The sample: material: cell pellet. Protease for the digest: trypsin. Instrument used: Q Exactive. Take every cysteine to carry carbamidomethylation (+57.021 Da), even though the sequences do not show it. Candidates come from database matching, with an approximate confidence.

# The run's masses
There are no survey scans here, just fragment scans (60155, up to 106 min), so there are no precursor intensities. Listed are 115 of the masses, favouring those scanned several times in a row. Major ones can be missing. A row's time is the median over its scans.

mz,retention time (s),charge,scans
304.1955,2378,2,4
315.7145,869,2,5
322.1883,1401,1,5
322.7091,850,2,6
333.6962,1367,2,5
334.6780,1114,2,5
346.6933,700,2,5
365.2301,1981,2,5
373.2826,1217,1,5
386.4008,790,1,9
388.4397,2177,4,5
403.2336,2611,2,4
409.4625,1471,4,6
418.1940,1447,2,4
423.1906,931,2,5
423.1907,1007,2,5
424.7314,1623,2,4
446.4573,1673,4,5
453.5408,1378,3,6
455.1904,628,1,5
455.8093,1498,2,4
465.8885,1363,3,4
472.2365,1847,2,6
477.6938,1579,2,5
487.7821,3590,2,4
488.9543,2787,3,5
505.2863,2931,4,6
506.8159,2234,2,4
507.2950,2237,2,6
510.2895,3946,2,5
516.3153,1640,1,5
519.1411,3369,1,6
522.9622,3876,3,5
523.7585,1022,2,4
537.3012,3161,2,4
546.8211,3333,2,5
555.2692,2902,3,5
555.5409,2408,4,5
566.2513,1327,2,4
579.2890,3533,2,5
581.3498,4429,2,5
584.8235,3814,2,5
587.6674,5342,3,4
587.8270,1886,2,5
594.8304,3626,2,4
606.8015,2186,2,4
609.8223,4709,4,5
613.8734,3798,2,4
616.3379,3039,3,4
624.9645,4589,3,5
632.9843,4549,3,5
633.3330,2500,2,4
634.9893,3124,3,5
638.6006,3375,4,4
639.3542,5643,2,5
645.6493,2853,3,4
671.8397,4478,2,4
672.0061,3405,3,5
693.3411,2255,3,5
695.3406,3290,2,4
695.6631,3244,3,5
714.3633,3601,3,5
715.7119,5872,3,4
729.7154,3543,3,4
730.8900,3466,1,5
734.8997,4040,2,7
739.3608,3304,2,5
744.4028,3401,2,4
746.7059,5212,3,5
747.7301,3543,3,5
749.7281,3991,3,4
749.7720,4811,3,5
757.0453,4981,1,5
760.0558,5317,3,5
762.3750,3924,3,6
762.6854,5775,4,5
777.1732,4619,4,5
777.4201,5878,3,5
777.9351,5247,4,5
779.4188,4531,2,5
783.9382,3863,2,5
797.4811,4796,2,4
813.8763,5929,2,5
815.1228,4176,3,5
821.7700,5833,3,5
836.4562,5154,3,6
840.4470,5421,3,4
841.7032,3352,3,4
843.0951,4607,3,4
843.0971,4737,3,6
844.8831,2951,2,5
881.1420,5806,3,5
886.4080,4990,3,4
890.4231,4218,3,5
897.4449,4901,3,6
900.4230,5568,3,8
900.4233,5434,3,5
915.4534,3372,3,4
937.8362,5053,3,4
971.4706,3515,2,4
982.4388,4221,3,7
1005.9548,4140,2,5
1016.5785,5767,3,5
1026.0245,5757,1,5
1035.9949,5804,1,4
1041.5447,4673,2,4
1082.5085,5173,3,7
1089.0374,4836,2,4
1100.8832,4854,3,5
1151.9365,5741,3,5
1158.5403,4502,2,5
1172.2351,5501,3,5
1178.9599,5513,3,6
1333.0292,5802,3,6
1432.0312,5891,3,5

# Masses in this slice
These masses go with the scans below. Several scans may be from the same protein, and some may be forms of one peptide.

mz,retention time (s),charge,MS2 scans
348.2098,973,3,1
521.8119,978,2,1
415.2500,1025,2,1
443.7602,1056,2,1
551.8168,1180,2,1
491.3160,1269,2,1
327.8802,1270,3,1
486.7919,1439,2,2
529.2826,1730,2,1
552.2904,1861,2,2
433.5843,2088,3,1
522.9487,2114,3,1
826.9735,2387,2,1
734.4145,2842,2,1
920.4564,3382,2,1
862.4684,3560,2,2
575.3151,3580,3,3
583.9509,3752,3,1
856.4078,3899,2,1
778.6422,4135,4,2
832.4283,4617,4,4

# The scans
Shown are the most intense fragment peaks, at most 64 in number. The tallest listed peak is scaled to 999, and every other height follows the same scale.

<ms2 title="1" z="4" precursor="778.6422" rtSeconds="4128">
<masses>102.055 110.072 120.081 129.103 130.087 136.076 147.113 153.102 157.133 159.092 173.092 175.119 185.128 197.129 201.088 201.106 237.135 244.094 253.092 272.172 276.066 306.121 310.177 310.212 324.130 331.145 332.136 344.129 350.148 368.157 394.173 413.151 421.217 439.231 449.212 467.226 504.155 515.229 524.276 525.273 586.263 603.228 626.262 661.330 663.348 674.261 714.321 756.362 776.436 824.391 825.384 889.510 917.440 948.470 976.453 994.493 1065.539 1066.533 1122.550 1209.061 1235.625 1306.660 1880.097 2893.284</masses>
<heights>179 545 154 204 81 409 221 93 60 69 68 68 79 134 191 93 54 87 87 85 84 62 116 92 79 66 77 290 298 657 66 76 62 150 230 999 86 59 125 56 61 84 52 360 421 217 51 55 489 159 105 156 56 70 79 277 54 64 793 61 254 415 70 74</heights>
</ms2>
Peak identities:
  102.055 a1
  110.072 H immonium
  129.103 y1-H2O
  130.087 y1-NH3
  136.076 Y immonium
  147.113 y1
  157.133 LA-CO internal
  173.092 AE-CO internal
  185.128 LA internal
  197.129 VP internal
  201.088 AE internal
  237.135 HV internal
  244.094 EN internal
  253.092 HD internal
  276.066 DC internal
  310.177 y2
  310.212 PVI internal
  331.145 CVA internal
  344.129 PMD internal
  350.148 b3-H2O
  368.157 b3
  439.231 a4
  449.212 b4-H2O
  467.226 b4
  504.155 PMDC internal
  515.229 YHDV internal
  524.276 y4
  603.228 PMDCV internal
  661.330 y5
  663.348 b6
  674.261 PMDCVA internal
  776.436 b7
  824.391 y6
  889.510 b8
  994.493 y8
  1065.539 y9
  1122.550 y10
  1235.625 y11
  1306.660 y12
Putative peptide: ETHVPVILAENPMDCVAIGAGLYHDVYK, probability 0.99
Protein: Cell shape-determining protein MreB (mreB, A0A0B7GWY9, Treponema phagedenis)

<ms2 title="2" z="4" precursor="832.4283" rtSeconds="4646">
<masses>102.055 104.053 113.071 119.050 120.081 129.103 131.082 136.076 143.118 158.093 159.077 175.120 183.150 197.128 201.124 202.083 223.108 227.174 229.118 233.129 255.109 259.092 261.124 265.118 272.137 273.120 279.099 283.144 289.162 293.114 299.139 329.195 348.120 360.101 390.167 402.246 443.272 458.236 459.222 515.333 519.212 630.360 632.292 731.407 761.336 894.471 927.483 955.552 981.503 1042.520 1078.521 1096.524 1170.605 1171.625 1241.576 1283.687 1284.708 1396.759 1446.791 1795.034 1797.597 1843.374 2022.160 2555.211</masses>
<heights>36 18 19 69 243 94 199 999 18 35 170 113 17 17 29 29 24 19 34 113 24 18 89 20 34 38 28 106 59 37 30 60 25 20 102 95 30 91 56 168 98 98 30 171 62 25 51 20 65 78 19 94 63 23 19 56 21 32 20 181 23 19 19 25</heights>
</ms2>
Peak identities:
  102.055 E immonium
  104.053 M immonium
  131.082 a2
  158.093 y1-NH3
  159.077 b2
  175.120 y1
  255.109 ASN-H2O internal
  273.120 ASN internal
  299.139 b4-H2O
  329.195 y3
  360.101 DED internal
  458.236 y4
  927.483 y8
  1042.520 y9
  1170.605 y10
  1283.687 y11
  1396.759 y12
Putative peptide: SAASNALDINKELDEDMLIIKDIQIDEGPR, probability 0.90
Protein: Large ribosomal subunit protein uL22 (rplV, A0A0B7H2S4, Treponema phagedenis)
Likely also present: FYPYEELEYYDSYTDILNR, 3+, precursor 831.71. Ions: y2 289.162, y3 402.246, y4 515.333, y5 630.360, y6 731.407, y7 894.471, y8 981.503, y9 1096.524

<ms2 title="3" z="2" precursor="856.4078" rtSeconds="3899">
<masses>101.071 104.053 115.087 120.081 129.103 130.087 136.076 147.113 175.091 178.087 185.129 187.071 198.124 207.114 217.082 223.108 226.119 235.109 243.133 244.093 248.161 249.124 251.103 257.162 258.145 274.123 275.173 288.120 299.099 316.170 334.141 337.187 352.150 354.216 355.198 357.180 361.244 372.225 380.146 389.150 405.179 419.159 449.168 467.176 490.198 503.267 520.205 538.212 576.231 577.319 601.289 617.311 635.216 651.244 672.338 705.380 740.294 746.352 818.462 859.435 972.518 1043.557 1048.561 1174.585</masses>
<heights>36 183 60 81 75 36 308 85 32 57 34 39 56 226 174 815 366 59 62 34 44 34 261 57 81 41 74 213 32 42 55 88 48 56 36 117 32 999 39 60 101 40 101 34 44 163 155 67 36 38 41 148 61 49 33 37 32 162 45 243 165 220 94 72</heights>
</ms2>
Peak identities:
  101.071 Q immonium
  104.053 M immonium
  129.103 y1-H2O
  130.087 y1-NH3
  136.076 Y immonium
  147.113 y1
  185.129 AI internal
  187.071 DA internal
  198.124 PQ-CO internal
  217.082 TD internal
  223.108 a2
  226.119 PQ internal
  243.133 LE internal
  244.093 EN internal
  251.103 b2
  257.162 y2-H2O
  258.145 y2-NH3
  274.123 AMA internal
  275.173 y2
  288.120 TDA internal
  316.170 MAI internal
  334.141 b3-H2O
  352.150 b3
  354.216 y3-H2O
  355.198 y3-NH3
  357.180 LEN internal
  372.225 y3
  380.146 YTD internal
  389.150 DAMA internal
  419.159 TDAM internal
  449.168 b4-H2O
  467.176 b4
  503.267 y4
  520.205 b5-H2O
  538.212 b5
  617.311 y5
  651.244 b6-H2O
  740.294 b7
  746.352 y6
  859.435 y7
  972.518 y8
  1043.557 y9
  1174.585 y10
Putative peptide: SYTDAMAILENMPQK, probability 0.99
Protein: Large ribosomal subunit protein uL22 (rplV, A0A0B7H2S4, Treponema phagedenis)
Likely also present: SFDNSLTELQSELTK, 2+, precursor 856.43. Ions: b2 235.109, y2 248.161, y3 361.244, y5 577.319, y6 705.380, y7 818.462, y9 1048.561

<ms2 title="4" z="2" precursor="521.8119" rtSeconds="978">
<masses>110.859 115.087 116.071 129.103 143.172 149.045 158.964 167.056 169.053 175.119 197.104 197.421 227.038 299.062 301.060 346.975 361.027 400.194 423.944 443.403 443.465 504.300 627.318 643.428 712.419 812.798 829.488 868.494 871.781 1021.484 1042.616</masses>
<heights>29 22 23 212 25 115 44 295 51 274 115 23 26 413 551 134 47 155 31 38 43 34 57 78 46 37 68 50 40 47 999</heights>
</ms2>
Peak identities:
  175.119 y1
  197.104 b2-NH3
  400.194 b4
  627.318 b6
  643.428 y5
  829.488 y7
  868.494 b8
  1042.616 prec
Putative peptide: GRADVQLKR, probability 0.98
Protein: Large ribosomal subunit protein uL22 (rplV, A0A0B7H2S4, Treponema phagedenis)

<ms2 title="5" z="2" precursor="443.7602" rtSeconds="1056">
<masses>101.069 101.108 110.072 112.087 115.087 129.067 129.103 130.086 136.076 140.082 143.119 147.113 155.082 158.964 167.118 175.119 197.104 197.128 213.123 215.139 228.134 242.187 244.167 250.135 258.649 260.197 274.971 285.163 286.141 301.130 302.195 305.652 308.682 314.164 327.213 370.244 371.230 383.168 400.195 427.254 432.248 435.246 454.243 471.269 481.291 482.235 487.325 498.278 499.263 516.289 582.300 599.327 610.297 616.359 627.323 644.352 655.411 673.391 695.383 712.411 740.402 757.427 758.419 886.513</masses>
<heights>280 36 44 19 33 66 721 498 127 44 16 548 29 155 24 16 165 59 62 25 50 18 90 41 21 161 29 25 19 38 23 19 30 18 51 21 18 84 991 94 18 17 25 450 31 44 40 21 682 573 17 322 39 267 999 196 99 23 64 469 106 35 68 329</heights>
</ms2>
Relative to scan 4, this peptide measures about 156.10 Da lighter. The peaks in common include that scan's b4 and b6. Shifted by that mass: that scan's y5 to 487.325 (y4 here), y7 to 673.391 (y6 here).
Peak identities:
  101.108 K immonium
  112.087 R-NH3 immonium
  129.103 y1-H2O
  130.086 y1-NH3
  147.113 y1
  197.104 b2-NH3
  228.134 VQ internal
  242.187 y2-H2O
  244.167 y4 2+
  250.135 b5 2+
  260.197 y2
  286.141 ADV internal
  305.652 b6-NH3 2+
  314.164 b6 2+
  370.244 y3-H2O
  371.230 y3-NH3
  383.168 b4-NH3
  400.195 b4
  435.246 prec-NH3 2+
  471.269 a5
  482.235 b5-NH3
  487.325 y4
  499.263 b5
  599.327 a6
  610.297 b6-NH3
  627.323 b6
  673.391 y6
  712.411 a7
  740.402 b7
  886.513 prec
Putative peptide: GRADVQLK, probability 0.99
Protein: Large ribosomal subunit protein uL22 (rplV, A0A0B7H2S4, Treponema phagedenis)

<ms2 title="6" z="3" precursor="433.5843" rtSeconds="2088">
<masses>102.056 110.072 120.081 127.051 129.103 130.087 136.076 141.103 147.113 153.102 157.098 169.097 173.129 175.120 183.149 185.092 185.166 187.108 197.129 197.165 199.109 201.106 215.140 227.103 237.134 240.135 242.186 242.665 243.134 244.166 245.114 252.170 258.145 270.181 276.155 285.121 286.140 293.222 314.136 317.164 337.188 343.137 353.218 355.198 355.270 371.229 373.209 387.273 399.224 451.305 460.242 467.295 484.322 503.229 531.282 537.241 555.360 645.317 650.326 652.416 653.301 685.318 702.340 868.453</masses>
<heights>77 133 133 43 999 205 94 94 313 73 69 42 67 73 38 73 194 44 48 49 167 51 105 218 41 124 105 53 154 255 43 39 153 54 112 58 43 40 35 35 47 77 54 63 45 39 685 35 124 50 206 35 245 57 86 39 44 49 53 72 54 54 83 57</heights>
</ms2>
Peak identities:
  102.056 E immonium
  129.103 y1-H2O
  130.087 y1-NH3
  147.113 y1
  187.108 y3 2+
  242.186 b2
  258.145 y2-H2O
  276.155 y2
  314.136 SPE internal
  353.218 KIE-H2O internal
  355.198 y3-H2O
  355.270 b3
  371.229 KIE internal
  373.209 y3
  460.242 y4
  531.282 y5
  645.317 y6
  685.318 y7-NH3
  702.340 y7
Putative peptide: LKIEIGNASPEK, probability 0.99
Protein: Cell shape-determining protein MreB (mreB, A0A0B7GWY9, Treponema phagedenis)

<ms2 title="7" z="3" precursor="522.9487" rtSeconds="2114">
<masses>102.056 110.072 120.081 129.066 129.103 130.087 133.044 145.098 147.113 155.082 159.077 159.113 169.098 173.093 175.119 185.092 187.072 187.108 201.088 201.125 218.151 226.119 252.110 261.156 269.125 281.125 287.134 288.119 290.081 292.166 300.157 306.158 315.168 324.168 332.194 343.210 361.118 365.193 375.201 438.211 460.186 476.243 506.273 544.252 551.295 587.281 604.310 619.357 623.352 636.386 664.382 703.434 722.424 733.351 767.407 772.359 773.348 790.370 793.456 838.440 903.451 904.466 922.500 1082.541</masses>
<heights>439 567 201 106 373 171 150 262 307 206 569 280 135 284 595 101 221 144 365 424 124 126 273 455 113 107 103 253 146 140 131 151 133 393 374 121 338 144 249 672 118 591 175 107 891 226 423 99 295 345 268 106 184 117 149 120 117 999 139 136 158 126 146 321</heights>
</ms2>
Peak identities:
  102.056 E immonium
  110.072 H immonium
  145.098 TA-CO internal
  155.082 TA-H2O internal
  159.077 GE-CO internal
  159.113 a2
  169.098 b2-H2O
  173.093 TA internal
  175.119 y1
  187.072 GE internal
  187.108 b2
  201.088 AE internal
  252.110 HN internal
  287.134 y2-NH3
  300.157 IGE internal
  306.158 b3-H2O
  324.168 b3
  365.193 HNL internal
  375.201 y3
  438.211 b4
  476.243 y4
  551.295 b5
  587.281 y5-NH3
  604.310 y5
  636.386 a6
  664.382 b6
  733.351 y6
  772.359 y7-H2O
  773.348 y7-NH3
  790.370 y7
  903.451 y8
Putative peptide: SVHNLIIGEQTAER, probability 0.99
Protein: Cell shape-determining protein MreB (mreB, A0A0B7GWY9, Treponema phagedenis)

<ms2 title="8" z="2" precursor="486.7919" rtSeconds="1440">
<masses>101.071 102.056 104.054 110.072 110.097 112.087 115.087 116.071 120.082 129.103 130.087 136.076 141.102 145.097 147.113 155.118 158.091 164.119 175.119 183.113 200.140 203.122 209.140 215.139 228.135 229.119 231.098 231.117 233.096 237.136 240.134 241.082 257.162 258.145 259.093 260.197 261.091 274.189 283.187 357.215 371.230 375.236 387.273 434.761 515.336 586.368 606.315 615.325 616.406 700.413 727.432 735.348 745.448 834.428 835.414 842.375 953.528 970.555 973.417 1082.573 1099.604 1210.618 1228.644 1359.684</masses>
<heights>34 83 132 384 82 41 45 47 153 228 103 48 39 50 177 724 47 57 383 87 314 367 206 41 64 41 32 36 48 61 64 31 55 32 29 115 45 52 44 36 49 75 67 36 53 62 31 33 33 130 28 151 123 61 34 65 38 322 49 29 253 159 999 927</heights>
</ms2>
Peak identities:
  102.056 E immonium
  129.103 y1-H2O
  130.087 y1-NH3
  147.113 y1
  200.140 a2
  228.135 b2
  260.197 y2
  371.230 y3-H2O
  616.406 y5
  727.432 y6-H2O
  745.448 y6
Putative peptide: NIEKVEIK, probability 0.90
Protein: Cell shape-determining protein MreB (mreB, A0A0B7GWY9, Treponema phagedenis)

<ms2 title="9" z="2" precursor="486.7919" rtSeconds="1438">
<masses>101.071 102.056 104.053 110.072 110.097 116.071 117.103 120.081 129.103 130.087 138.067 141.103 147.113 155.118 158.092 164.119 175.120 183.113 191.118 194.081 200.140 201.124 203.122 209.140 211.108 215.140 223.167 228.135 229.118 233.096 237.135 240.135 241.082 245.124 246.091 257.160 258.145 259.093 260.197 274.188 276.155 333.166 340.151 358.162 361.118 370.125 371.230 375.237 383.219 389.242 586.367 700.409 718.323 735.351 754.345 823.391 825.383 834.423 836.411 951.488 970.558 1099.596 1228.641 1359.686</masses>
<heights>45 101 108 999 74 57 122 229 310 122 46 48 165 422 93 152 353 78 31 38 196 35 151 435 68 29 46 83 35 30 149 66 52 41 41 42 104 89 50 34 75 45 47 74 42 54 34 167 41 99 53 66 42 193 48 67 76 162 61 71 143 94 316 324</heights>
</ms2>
The same precursor as scan 8 and at about the same time. Shared peaks include that scan's b2, y1 and y2.
Peak identities:
  102.056 E immonium
  129.103 y1-H2O
  130.087 y1-NH3
  147.113 y1
  200.140 a2
  211.108 b2-NH3
  228.135 b2
  260.197 y2
  340.151 b3-NH3
  371.230 y3-H2O
  389.242 y3
Putative peptide: NIEKVEIK, probability 0.90
Protein: Cell shape-determining protein MreB (mreB, A0A0B7GWY9, Treponema phagedenis)

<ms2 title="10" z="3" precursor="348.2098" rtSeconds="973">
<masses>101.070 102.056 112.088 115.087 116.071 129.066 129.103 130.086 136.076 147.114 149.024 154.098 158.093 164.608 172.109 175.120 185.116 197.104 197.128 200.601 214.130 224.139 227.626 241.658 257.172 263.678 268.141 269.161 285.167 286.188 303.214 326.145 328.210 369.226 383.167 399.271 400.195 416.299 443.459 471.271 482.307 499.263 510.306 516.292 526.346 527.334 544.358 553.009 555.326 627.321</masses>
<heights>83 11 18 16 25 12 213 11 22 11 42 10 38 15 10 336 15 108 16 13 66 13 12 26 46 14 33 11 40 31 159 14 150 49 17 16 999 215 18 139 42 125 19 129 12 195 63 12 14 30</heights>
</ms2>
The same neutral mass as scan 4, in a different charge state and at about the same time. Recurring here: scan 4's b4, b6 and y1.
Peak identities:
  101.070 Q immonium
  112.088 R-NH3 immonium
  158.093 y1-NH3
  175.120 y1
  197.104 b2-NH3
  200.601 b4 2+
  214.130 b2
  257.172 a3
  268.141 b3-NH3
  285.167 b3
  286.188 y2-NH3
  303.214 y2
  383.167 b4-NH3
  399.271 y3-NH3
  400.195 b4
  416.299 y3
  471.271 a5
  499.263 b5
  526.346 y4-H2O
  527.334 y4-NH3
  544.358 y4
  627.321 b6
Putative peptide: GRADVQLKR, probability 0.99
Protein: Large ribosomal subunit protein uL22 (rplV, A0A0B7H2S4, Treponema phagedenis)

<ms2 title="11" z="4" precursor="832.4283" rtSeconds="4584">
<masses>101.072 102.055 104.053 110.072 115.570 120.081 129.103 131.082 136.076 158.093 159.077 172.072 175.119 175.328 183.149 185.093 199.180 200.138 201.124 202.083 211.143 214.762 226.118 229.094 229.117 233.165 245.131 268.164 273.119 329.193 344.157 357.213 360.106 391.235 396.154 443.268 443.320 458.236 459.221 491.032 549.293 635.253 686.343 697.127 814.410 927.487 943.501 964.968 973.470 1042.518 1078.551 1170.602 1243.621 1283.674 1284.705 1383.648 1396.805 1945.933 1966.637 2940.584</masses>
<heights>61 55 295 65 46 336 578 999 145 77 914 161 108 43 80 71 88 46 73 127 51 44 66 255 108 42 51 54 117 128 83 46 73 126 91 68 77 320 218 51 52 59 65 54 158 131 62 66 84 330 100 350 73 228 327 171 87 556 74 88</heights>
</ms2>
The same precursor as scan 2. The peaks in common include scan 2's b2, y1, y3, y4, y8, y9, y10 and y11.
Peak identities:
  101.072 Q immonium
  102.055 E immonium
  104.053 M immonium
  131.082 a2
  158.093 y1-NH3
  159.077 b2
  175.119 y1
  201.124 LD-CO internal
  202.083 SN internal
  229.117 LD internal
  245.131 ML internal
  273.119 ASN internal
  329.193 y3
  344.157 AASN internal
  357.213 IKD internal
  360.106 DED internal
  458.236 y4
  686.343 y6
  814.410 y7
  927.487 y8
  1042.518 y9
  1170.602 y10
  1283.674 y11
  1396.805 y12
Putative peptide: SAASNALDINKELDEDMLIIKDIQIDEGPR, probability 0.90
Protein: Large ribosomal subunit protein uL22 (rplV, A0A0B7H2S4, Treponema phagedenis)

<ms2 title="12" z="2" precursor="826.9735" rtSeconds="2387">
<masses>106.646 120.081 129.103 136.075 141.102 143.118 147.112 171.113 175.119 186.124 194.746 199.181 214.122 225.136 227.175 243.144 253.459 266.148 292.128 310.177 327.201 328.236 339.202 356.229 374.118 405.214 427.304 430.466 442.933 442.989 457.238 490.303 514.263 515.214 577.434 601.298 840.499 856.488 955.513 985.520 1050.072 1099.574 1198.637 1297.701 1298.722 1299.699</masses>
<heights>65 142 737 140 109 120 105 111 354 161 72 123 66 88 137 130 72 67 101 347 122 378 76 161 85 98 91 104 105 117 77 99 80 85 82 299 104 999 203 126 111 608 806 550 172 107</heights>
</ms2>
Peak identities:
  143.118 GI-CO internal
  171.113 GI internal
  175.119 y1
  186.124 b2
  225.136 b3-H2O
  243.144 b3
  328.236 a4
  339.202 b4-NH3
  356.229 b4
  457.238 y4-NH3
  856.488 y8
  985.520 y9
  1099.574 y10
  1198.637 y11
  1297.701 y12
Putative peptide: GKGIVVNEPSVVAVER, probability 0.99
Protein: Cell shape-determining protein MreB (mreB, A0A0B7GWY9, Treponema phagedenis)

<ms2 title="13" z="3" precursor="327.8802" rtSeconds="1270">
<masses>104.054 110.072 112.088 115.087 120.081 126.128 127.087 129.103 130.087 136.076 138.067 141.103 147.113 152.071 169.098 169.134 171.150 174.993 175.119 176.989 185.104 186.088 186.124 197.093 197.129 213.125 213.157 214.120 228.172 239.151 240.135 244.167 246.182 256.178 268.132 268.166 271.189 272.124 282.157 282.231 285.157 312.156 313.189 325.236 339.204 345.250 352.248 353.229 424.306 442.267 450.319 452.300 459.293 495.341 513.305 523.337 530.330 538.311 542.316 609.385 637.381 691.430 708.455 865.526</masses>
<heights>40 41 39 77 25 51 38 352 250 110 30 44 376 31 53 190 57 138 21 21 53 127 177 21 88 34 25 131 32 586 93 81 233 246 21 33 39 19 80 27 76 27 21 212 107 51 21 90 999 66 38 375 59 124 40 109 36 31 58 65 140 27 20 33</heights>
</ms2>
Peak identities:
  112.088 R-NH3 immonium
  129.103 y1-H2O
  130.087 y1-NH3
  147.113 y1
  169.134 PV-CO internal
  186.088 AN internal
  186.124 NV-CO internal
  197.129 PV internal
  214.120 NV internal
  228.172 y2-H2O
  239.151 b2-NH3
  246.182 y2
  256.178 b2
  268.166 PVA internal
  285.157 VAN internal
  313.189 NVV internal
  325.236 a3
  345.250 y3
  353.229 b3
  424.306 a4
  442.267 y4-NH3
  452.300 b4
  459.293 y4
  495.341 a5
  513.305 y5-NH3
  523.337 b5
  530.330 y5
  609.385 a6
  637.381 b6
  865.526 y8-NH3
Putative peptide: VRPVANVVK, probability 0.99
Protein: Large ribosomal subunit protein uL22 (rplV, A0A0B7H2S4, Treponema phagedenis)

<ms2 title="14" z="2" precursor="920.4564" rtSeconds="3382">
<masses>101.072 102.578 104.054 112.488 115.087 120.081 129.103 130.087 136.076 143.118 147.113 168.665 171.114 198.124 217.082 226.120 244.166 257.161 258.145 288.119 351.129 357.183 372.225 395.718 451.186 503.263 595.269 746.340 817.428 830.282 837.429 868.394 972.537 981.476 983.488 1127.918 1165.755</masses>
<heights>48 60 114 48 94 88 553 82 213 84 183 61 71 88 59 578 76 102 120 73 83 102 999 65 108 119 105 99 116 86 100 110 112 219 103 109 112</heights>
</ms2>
Compared with scan 3, this peptide measures about 128.10 Da heavier. Recurring here: that scan's y1, y3, y4, y6 and y8. Moved by the same mass: that scan's b4 to 595.269 (b5 here), b7 to 868.394 (b8 here).
Peak identities:
  101.072 Q immonium
  104.054 M immonium
  129.103 y1-H2O
  130.087 y1-NH3
  136.076 Y immonium
  147.113 y1
  198.124 b2-H2O
  217.082 TD internal
  226.120 PQ internal
  257.161 y2-H2O
  258.145 y2-NH3
  288.119 TDA internal
  372.225 y3
  451.186 YTDA internal
  503.263 y4
  595.269 b5
  746.340 y6
  868.394 b8
  972.537 y8
  981.476 b9
Putative peptide: KSYTDAMAILENMPQK, probability 0.90
Protein: Large ribosomal subunit protein uL22 (rplV, A0A0B7H2S4, Treponema phagedenis)

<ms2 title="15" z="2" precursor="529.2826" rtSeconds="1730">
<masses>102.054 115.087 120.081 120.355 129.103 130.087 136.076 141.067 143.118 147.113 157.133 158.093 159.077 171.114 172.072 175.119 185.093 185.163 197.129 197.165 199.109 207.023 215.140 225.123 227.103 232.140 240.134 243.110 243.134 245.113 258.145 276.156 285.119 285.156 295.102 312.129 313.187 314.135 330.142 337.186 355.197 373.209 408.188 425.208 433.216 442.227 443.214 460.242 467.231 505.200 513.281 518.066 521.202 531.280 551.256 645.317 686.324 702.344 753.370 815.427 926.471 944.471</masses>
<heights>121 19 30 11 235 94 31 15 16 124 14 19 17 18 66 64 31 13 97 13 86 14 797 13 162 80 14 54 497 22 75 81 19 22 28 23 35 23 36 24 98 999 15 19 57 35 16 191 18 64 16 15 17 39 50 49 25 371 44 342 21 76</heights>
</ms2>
Relative to scan 6, the neutral mass is about 241.18 Da lighter. Recurring here: that scan's y1, y2, y3, y4, y5, y6 and y7.
Peak identities:
  102.054 E immonium
  129.103 y1-H2O
  130.087 y1-NH3
  141.067 AS-H2O internal
  143.118 IG-CO internal
  147.113 y1
  159.077 AS internal
  171.114 IG internal
  172.072 GN internal
  185.093 SP internal
  199.109 PE-CO internal
  215.140 a2
  225.123 b2-H2O
  227.103 PE internal
  243.110 GNA internal
  243.134 b2
  258.145 y2-H2O
  276.156 y2
  285.156 IGN internal
  314.135 SPE internal
  330.142 GNAS internal
  355.197 y3-H2O
  373.209 y3
  442.227 y4-H2O
  443.214 y4-NH3
  460.242 y4
  531.280 y5
  645.317 y6
  702.344 y7
  815.427 y8
  944.471 y9
Putative peptide: IEIGNASPEK, probability 0.99
Protein: Cell shape-determining protein MreB (mreB, A0A0B7GWY9, Treponema phagedenis)

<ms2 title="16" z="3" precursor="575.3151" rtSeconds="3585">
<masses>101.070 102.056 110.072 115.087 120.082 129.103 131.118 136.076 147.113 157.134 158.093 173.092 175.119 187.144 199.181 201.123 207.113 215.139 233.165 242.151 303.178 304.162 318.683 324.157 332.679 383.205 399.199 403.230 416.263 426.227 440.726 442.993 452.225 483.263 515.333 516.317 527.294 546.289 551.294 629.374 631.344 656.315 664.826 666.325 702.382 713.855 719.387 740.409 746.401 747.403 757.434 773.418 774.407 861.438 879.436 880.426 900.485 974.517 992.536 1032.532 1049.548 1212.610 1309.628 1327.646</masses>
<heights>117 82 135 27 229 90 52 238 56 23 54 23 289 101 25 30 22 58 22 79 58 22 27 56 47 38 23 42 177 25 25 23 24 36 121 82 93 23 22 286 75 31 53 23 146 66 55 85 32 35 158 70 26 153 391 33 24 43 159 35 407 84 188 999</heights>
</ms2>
Peak identities:
  101.070 Q immonium
  102.056 E immonium
  158.093 y1-NH3
  175.119 y1
  187.144 a2
  215.139 b2
  304.162 y2
  403.230 y3
  516.317 y4
  631.344 y5
  702.382 y6
  746.401 y14-H2O 2+
  773.418 y7
Putative peptide: TLAQTPPELAADIVER, probability 0.99
Protein: Cell shape-determining protein MreB (mreB, A0A0B7GWY9, Treponema phagedenis)

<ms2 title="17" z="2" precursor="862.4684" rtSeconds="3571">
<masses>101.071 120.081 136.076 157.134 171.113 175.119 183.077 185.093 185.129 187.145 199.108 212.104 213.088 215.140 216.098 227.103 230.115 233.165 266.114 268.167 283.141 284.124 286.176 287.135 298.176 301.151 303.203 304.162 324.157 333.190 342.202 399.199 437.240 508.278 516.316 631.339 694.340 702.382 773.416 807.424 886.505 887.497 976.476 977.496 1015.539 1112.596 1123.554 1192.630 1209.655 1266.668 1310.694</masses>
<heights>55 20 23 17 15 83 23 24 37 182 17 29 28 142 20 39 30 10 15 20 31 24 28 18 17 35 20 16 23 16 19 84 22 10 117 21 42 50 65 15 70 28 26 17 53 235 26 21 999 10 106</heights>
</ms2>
Same neutral mass as scan 16, in a different charge state and at about the same time. Recurring here: that scan's b2, y1, y2, y4, y5, y6 and y7.
Peak identities:
  101.071 Q immonium
  157.134 LA-CO internal
  171.113 TP-CO internal
  175.119 y1
  185.129 LA internal
  187.145 a2
  199.108 TP internal
  212.104 QT-H2O internal
  215.140 b2
  227.103 PE internal
  230.115 QT internal
  268.167 b3-H2O
  283.141 AQT-H2O internal
  286.176 b3
  287.135 y2-NH3
  301.151 AQT internal
  304.162 y2
  324.157 PPE internal
  342.202 IVE internal
  437.240 PPEL internal
  508.278 y9 2+
  516.316 y4
  631.339 y5
  702.382 y6
  773.416 y7
  886.505 y8
  1015.539 y9
  1112.596 y10
  1192.630 y11-NH3
  1209.655 y11
  1310.694 y12
Putative peptide: TLAQTPPELAADIVER, probability 0.99
Protein: Cell shape-determining protein MreB (mreB, A0A0B7GWY9, Treponema phagedenis)

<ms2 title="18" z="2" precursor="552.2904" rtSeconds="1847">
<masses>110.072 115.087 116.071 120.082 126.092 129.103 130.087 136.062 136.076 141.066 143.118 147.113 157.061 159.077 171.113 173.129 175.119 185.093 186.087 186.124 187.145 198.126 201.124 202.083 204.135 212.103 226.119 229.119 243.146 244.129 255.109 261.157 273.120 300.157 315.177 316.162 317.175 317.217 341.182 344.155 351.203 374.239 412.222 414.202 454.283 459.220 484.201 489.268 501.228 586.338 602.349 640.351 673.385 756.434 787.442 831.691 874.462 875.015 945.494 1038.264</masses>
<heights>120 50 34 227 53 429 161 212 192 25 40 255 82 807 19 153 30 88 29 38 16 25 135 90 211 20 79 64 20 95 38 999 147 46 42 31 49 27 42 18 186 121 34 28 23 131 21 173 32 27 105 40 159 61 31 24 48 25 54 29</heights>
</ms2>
Peak identities:
  129.103 y1-H2O
  130.087 y1-NH3
  141.066 b2-H2O
  147.113 y1
  159.077 b2
  186.087 NA internal
  201.124 LD-CO internal
  202.083 SN internal
  212.103 b3-H2O
  229.119 LD internal
  243.146 y2-H2O
  244.129 y2-NH3
  255.109 ASN-H2O internal
  261.157 y2
  273.120 ASN internal
  300.157 ALD internal
  344.155 AASN internal
  374.239 y3
  414.202 NALD internal
  489.268 y4
  602.349 y5
  673.385 y6
  787.442 y7
  874.462 y8
  945.494 y9
Putative peptide: SAASNALDINK, probability 0.99
Protein: Large ribosomal subunit protein uL22 (rplV, A0A0B7H2S4, Treponema phagedenis)

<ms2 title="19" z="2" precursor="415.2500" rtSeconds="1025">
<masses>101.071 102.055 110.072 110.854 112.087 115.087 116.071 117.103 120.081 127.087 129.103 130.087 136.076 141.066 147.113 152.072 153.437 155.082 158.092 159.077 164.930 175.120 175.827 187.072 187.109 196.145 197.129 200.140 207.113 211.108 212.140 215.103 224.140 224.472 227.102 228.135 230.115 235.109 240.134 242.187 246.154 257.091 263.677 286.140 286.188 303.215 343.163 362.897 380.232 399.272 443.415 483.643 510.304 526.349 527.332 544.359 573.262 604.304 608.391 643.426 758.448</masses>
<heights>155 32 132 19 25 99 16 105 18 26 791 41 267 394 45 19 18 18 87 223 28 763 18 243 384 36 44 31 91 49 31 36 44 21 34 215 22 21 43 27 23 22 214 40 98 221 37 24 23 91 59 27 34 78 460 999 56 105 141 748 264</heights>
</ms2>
Compared with scan 10, this peptide measures about 213.12 Da lighter. Recurring here: scan 10's y1, y2 and y4. Shifted by that mass: scan 10's b4 to 187.072 (b2 here), b5 to 286.140 (b3 here).
Peak identities:
  101.071 Q immonium
  112.087 R-NH3 immonium
  158.092 y1-NH3
  159.077 a2
  175.120 y1
  187.072 b2
  187.109 DV-CO internal
  200.140 VQ-CO internal
  215.103 DV internal
  228.135 VQ internal
  242.187 LK internal
  286.140 b3
  286.188 y2-NH3
  303.215 y2
  343.163 DVQ internal
  399.272 y3-NH3
  526.349 y4-H2O
  527.332 y4-NH3
  544.359 y4
  643.426 y5
  758.448 y6
Putative peptide: ADVQLKR, probability 0.98
Protein: Large ribosomal subunit protein uL22 (rplV, A0A0B7H2S4, Treponema phagedenis)

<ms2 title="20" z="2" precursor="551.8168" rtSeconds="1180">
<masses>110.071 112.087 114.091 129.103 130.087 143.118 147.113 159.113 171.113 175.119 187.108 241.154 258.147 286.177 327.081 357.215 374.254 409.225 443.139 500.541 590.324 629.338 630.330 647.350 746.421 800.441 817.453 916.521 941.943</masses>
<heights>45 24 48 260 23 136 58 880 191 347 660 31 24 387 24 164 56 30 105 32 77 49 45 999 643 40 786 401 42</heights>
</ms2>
Peak identities:
  112.087 R-NH3 immonium
  143.118 VA-CO internal
  159.113 a2
  171.113 VA internal
  175.119 y1
  187.108 b2
  286.177 b3
  357.215 b4
  374.254 y3
  409.225 y8 2+
  590.324 y5
  629.338 y6-H2O
  630.330 y6-NH3
  647.350 y6
  746.421 y7
  817.453 y8
  916.521 y9
Putative peptide: SVVAVGSEAKR, probability 0.99
Protein: Cell shape-determining protein MreB (mreB, A0A0B7GWY9, Treponema phagedenis)

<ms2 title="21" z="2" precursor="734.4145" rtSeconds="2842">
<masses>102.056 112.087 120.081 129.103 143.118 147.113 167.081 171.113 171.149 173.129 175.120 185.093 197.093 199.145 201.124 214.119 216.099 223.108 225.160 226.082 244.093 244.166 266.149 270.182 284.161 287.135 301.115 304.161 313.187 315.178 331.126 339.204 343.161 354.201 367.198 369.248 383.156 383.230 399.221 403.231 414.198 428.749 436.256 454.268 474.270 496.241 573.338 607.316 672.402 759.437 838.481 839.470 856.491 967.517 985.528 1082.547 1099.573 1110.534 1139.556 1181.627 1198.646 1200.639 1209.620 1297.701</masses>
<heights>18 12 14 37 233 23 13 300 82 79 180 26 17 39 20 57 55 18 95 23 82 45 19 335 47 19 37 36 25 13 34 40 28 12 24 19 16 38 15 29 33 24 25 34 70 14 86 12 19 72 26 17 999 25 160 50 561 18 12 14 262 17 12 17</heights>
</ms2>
Compared with scan 12, the neutral mass is about 185.12 Da lighter. Shared peaks include that scan's y1, y8, y9, y10, y11 and y12. Shifted by that mass: scan 12's b4 to 171.113 (b2 here).
Peak identities:
  102.056 E immonium
  112.087 R-NH3 immonium
  143.118 a2
  167.081 PS-H2O internal
  171.113 b2
  171.149 VV-CO internal
  175.120 y1
  185.093 PS internal
  199.145 VV internal
  214.119 VN internal
  216.099 NE-CO internal
  226.082 NE-H2O internal
  244.093 NE internal
  266.149 PSV-H2O internal
  270.182 b3
  284.161 PSV internal
  287.135 y2-NH3
  304.161 y2
  313.187 VVN internal
  343.161 VNE internal
  369.248 b4
  383.230 PSVV internal
  403.231 y3
  428.749 y8 2+
  454.268 PSVVA internal
  474.270 y4
  573.338 y5
  672.402 y6
  759.437 y7
  838.481 y8-H2O
  839.470 y8-NH3
  856.491 y8
  967.517 y9-H2O
  985.528 y9
  1082.547 y10-NH3
  1099.573 y10
  1181.627 y11-NH3
  1198.646 y11
  1297.701 y12
Putative peptide: GIVVNEPSVVAVER, probability 0.99
Protein: Cell shape-determining protein MreB (mreB, A0A0B7GWY9, Treponema phagedenis)

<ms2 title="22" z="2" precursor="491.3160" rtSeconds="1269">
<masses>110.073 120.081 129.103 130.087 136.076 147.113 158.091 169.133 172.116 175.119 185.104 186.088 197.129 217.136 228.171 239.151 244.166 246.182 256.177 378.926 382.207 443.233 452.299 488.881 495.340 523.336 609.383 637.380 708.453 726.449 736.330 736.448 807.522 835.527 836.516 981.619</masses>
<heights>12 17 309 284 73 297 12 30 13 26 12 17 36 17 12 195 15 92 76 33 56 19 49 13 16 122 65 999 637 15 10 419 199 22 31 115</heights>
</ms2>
Same neutral mass as scan 13, at another charge and at about the same time. Recurring here: scan 13's b2, b4, b5, b6, y1 and y2.
Peak identities:
  129.103 y1-H2O
  130.087 y1-NH3
  147.113 y1
  158.091 AN-CO internal
  169.133 PV-CO internal
  186.088 AN internal
  197.129 PV internal
  228.171 y2-H2O
  239.151 b2-NH3
  246.182 y2
  256.177 b2
  382.207 PVAN internal
  452.299 b4
  495.340 a5
  523.336 b5
  609.383 a6
  637.380 b6
  708.453 a7
  726.449 y7
  736.448 b7
  981.619 prec
Putative peptide: VRPVANVVK, probability 0.99
Protein: Large ribosomal subunit protein uL22 (rplV, A0A0B7H2S4, Treponema phagedenis)

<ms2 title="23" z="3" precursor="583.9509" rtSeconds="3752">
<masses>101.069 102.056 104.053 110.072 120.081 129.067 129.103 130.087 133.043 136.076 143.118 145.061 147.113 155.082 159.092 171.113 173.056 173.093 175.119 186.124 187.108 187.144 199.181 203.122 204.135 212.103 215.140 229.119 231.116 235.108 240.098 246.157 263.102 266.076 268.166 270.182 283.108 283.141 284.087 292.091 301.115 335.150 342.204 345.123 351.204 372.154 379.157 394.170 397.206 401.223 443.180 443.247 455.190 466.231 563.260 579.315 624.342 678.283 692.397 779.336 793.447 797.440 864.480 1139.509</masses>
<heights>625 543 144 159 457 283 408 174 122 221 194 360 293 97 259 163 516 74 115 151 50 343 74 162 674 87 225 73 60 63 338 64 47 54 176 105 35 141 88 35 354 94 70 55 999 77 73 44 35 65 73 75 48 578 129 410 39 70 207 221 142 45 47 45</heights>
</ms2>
Peak identities:
  102.056 E immonium
  104.053 M immonium
  133.043 C(cam) immonium
  175.119 y1
  203.122 a2
  231.116 b2
  335.150 y2
  401.223 b4
  563.260 y4
  678.283 y5
  779.336 y6
Putative peptide: MVIGIPSCITDVECR, probability 0.90
Protein: Cell shape-determining protein MreB (mreB, A0A0B7GWY9, Treponema phagedenis)

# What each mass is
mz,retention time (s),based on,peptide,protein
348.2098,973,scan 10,GRADVQLKR,rplV
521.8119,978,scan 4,GRADVQLKR,rplV
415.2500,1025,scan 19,ADVQLKR,rplV
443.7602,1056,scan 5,GRADVQLK,rplV
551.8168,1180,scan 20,SVVAVGSEAKR,mreB
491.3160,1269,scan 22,VRPVANVVK,rplV
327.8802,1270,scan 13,VRPVANVVK,rplV
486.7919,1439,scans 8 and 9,NIEKVEIK,mreB
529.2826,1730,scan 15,IEIGNASPEK,mreB
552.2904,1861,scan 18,SAASNALDINK,rplV
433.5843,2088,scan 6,LKIEIGNASPEK,mreB
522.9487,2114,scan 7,SVHNLIIGEQTAER,mreB
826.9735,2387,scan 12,GKGIVVNEPSVVAVER,mreB
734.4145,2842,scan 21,GIVVNEPSVVAVER,mreB
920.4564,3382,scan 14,KSYTDAMAILENMPQK,rplV
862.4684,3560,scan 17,TLAQTPPELAADIVER,mreB
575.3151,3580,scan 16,TLAQTPPELAADIVER,mreB
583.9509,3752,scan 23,MVIGIPSCITDVECR,mreB
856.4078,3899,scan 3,SYTDAMAILENMPQK,rplV
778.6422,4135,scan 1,ETHVPVILAENPMDCVAIGAGLYHDVYK,mreB
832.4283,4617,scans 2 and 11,SAASNALDINKELDEDMLIIKDIQIDEGPR,rplV

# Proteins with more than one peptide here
- Scans 1, 6, 7, 8, 9, 12, 15, 16, 17, 20, 21 and 23: 10 peptides of Cell shape-determining protein MreB (mreB, A0A0B7GWY9, Treponema phagedenis). These scans cover residues 26-41, 45-55, 103-117, 197-230, 267-282 and 303-330 of its 344 residues.
- Scans 2, 3, 4, 5, 10, 11, 13, 14, 18, 19 and 22: 8 peptides of Large ribosomal subunit protein uL22 (rplV, A0A0B7H2S4, Treponema phagedenis). These scans cover residues 21-29, 31-46, 57-86 and 96-104 of its 118 residues.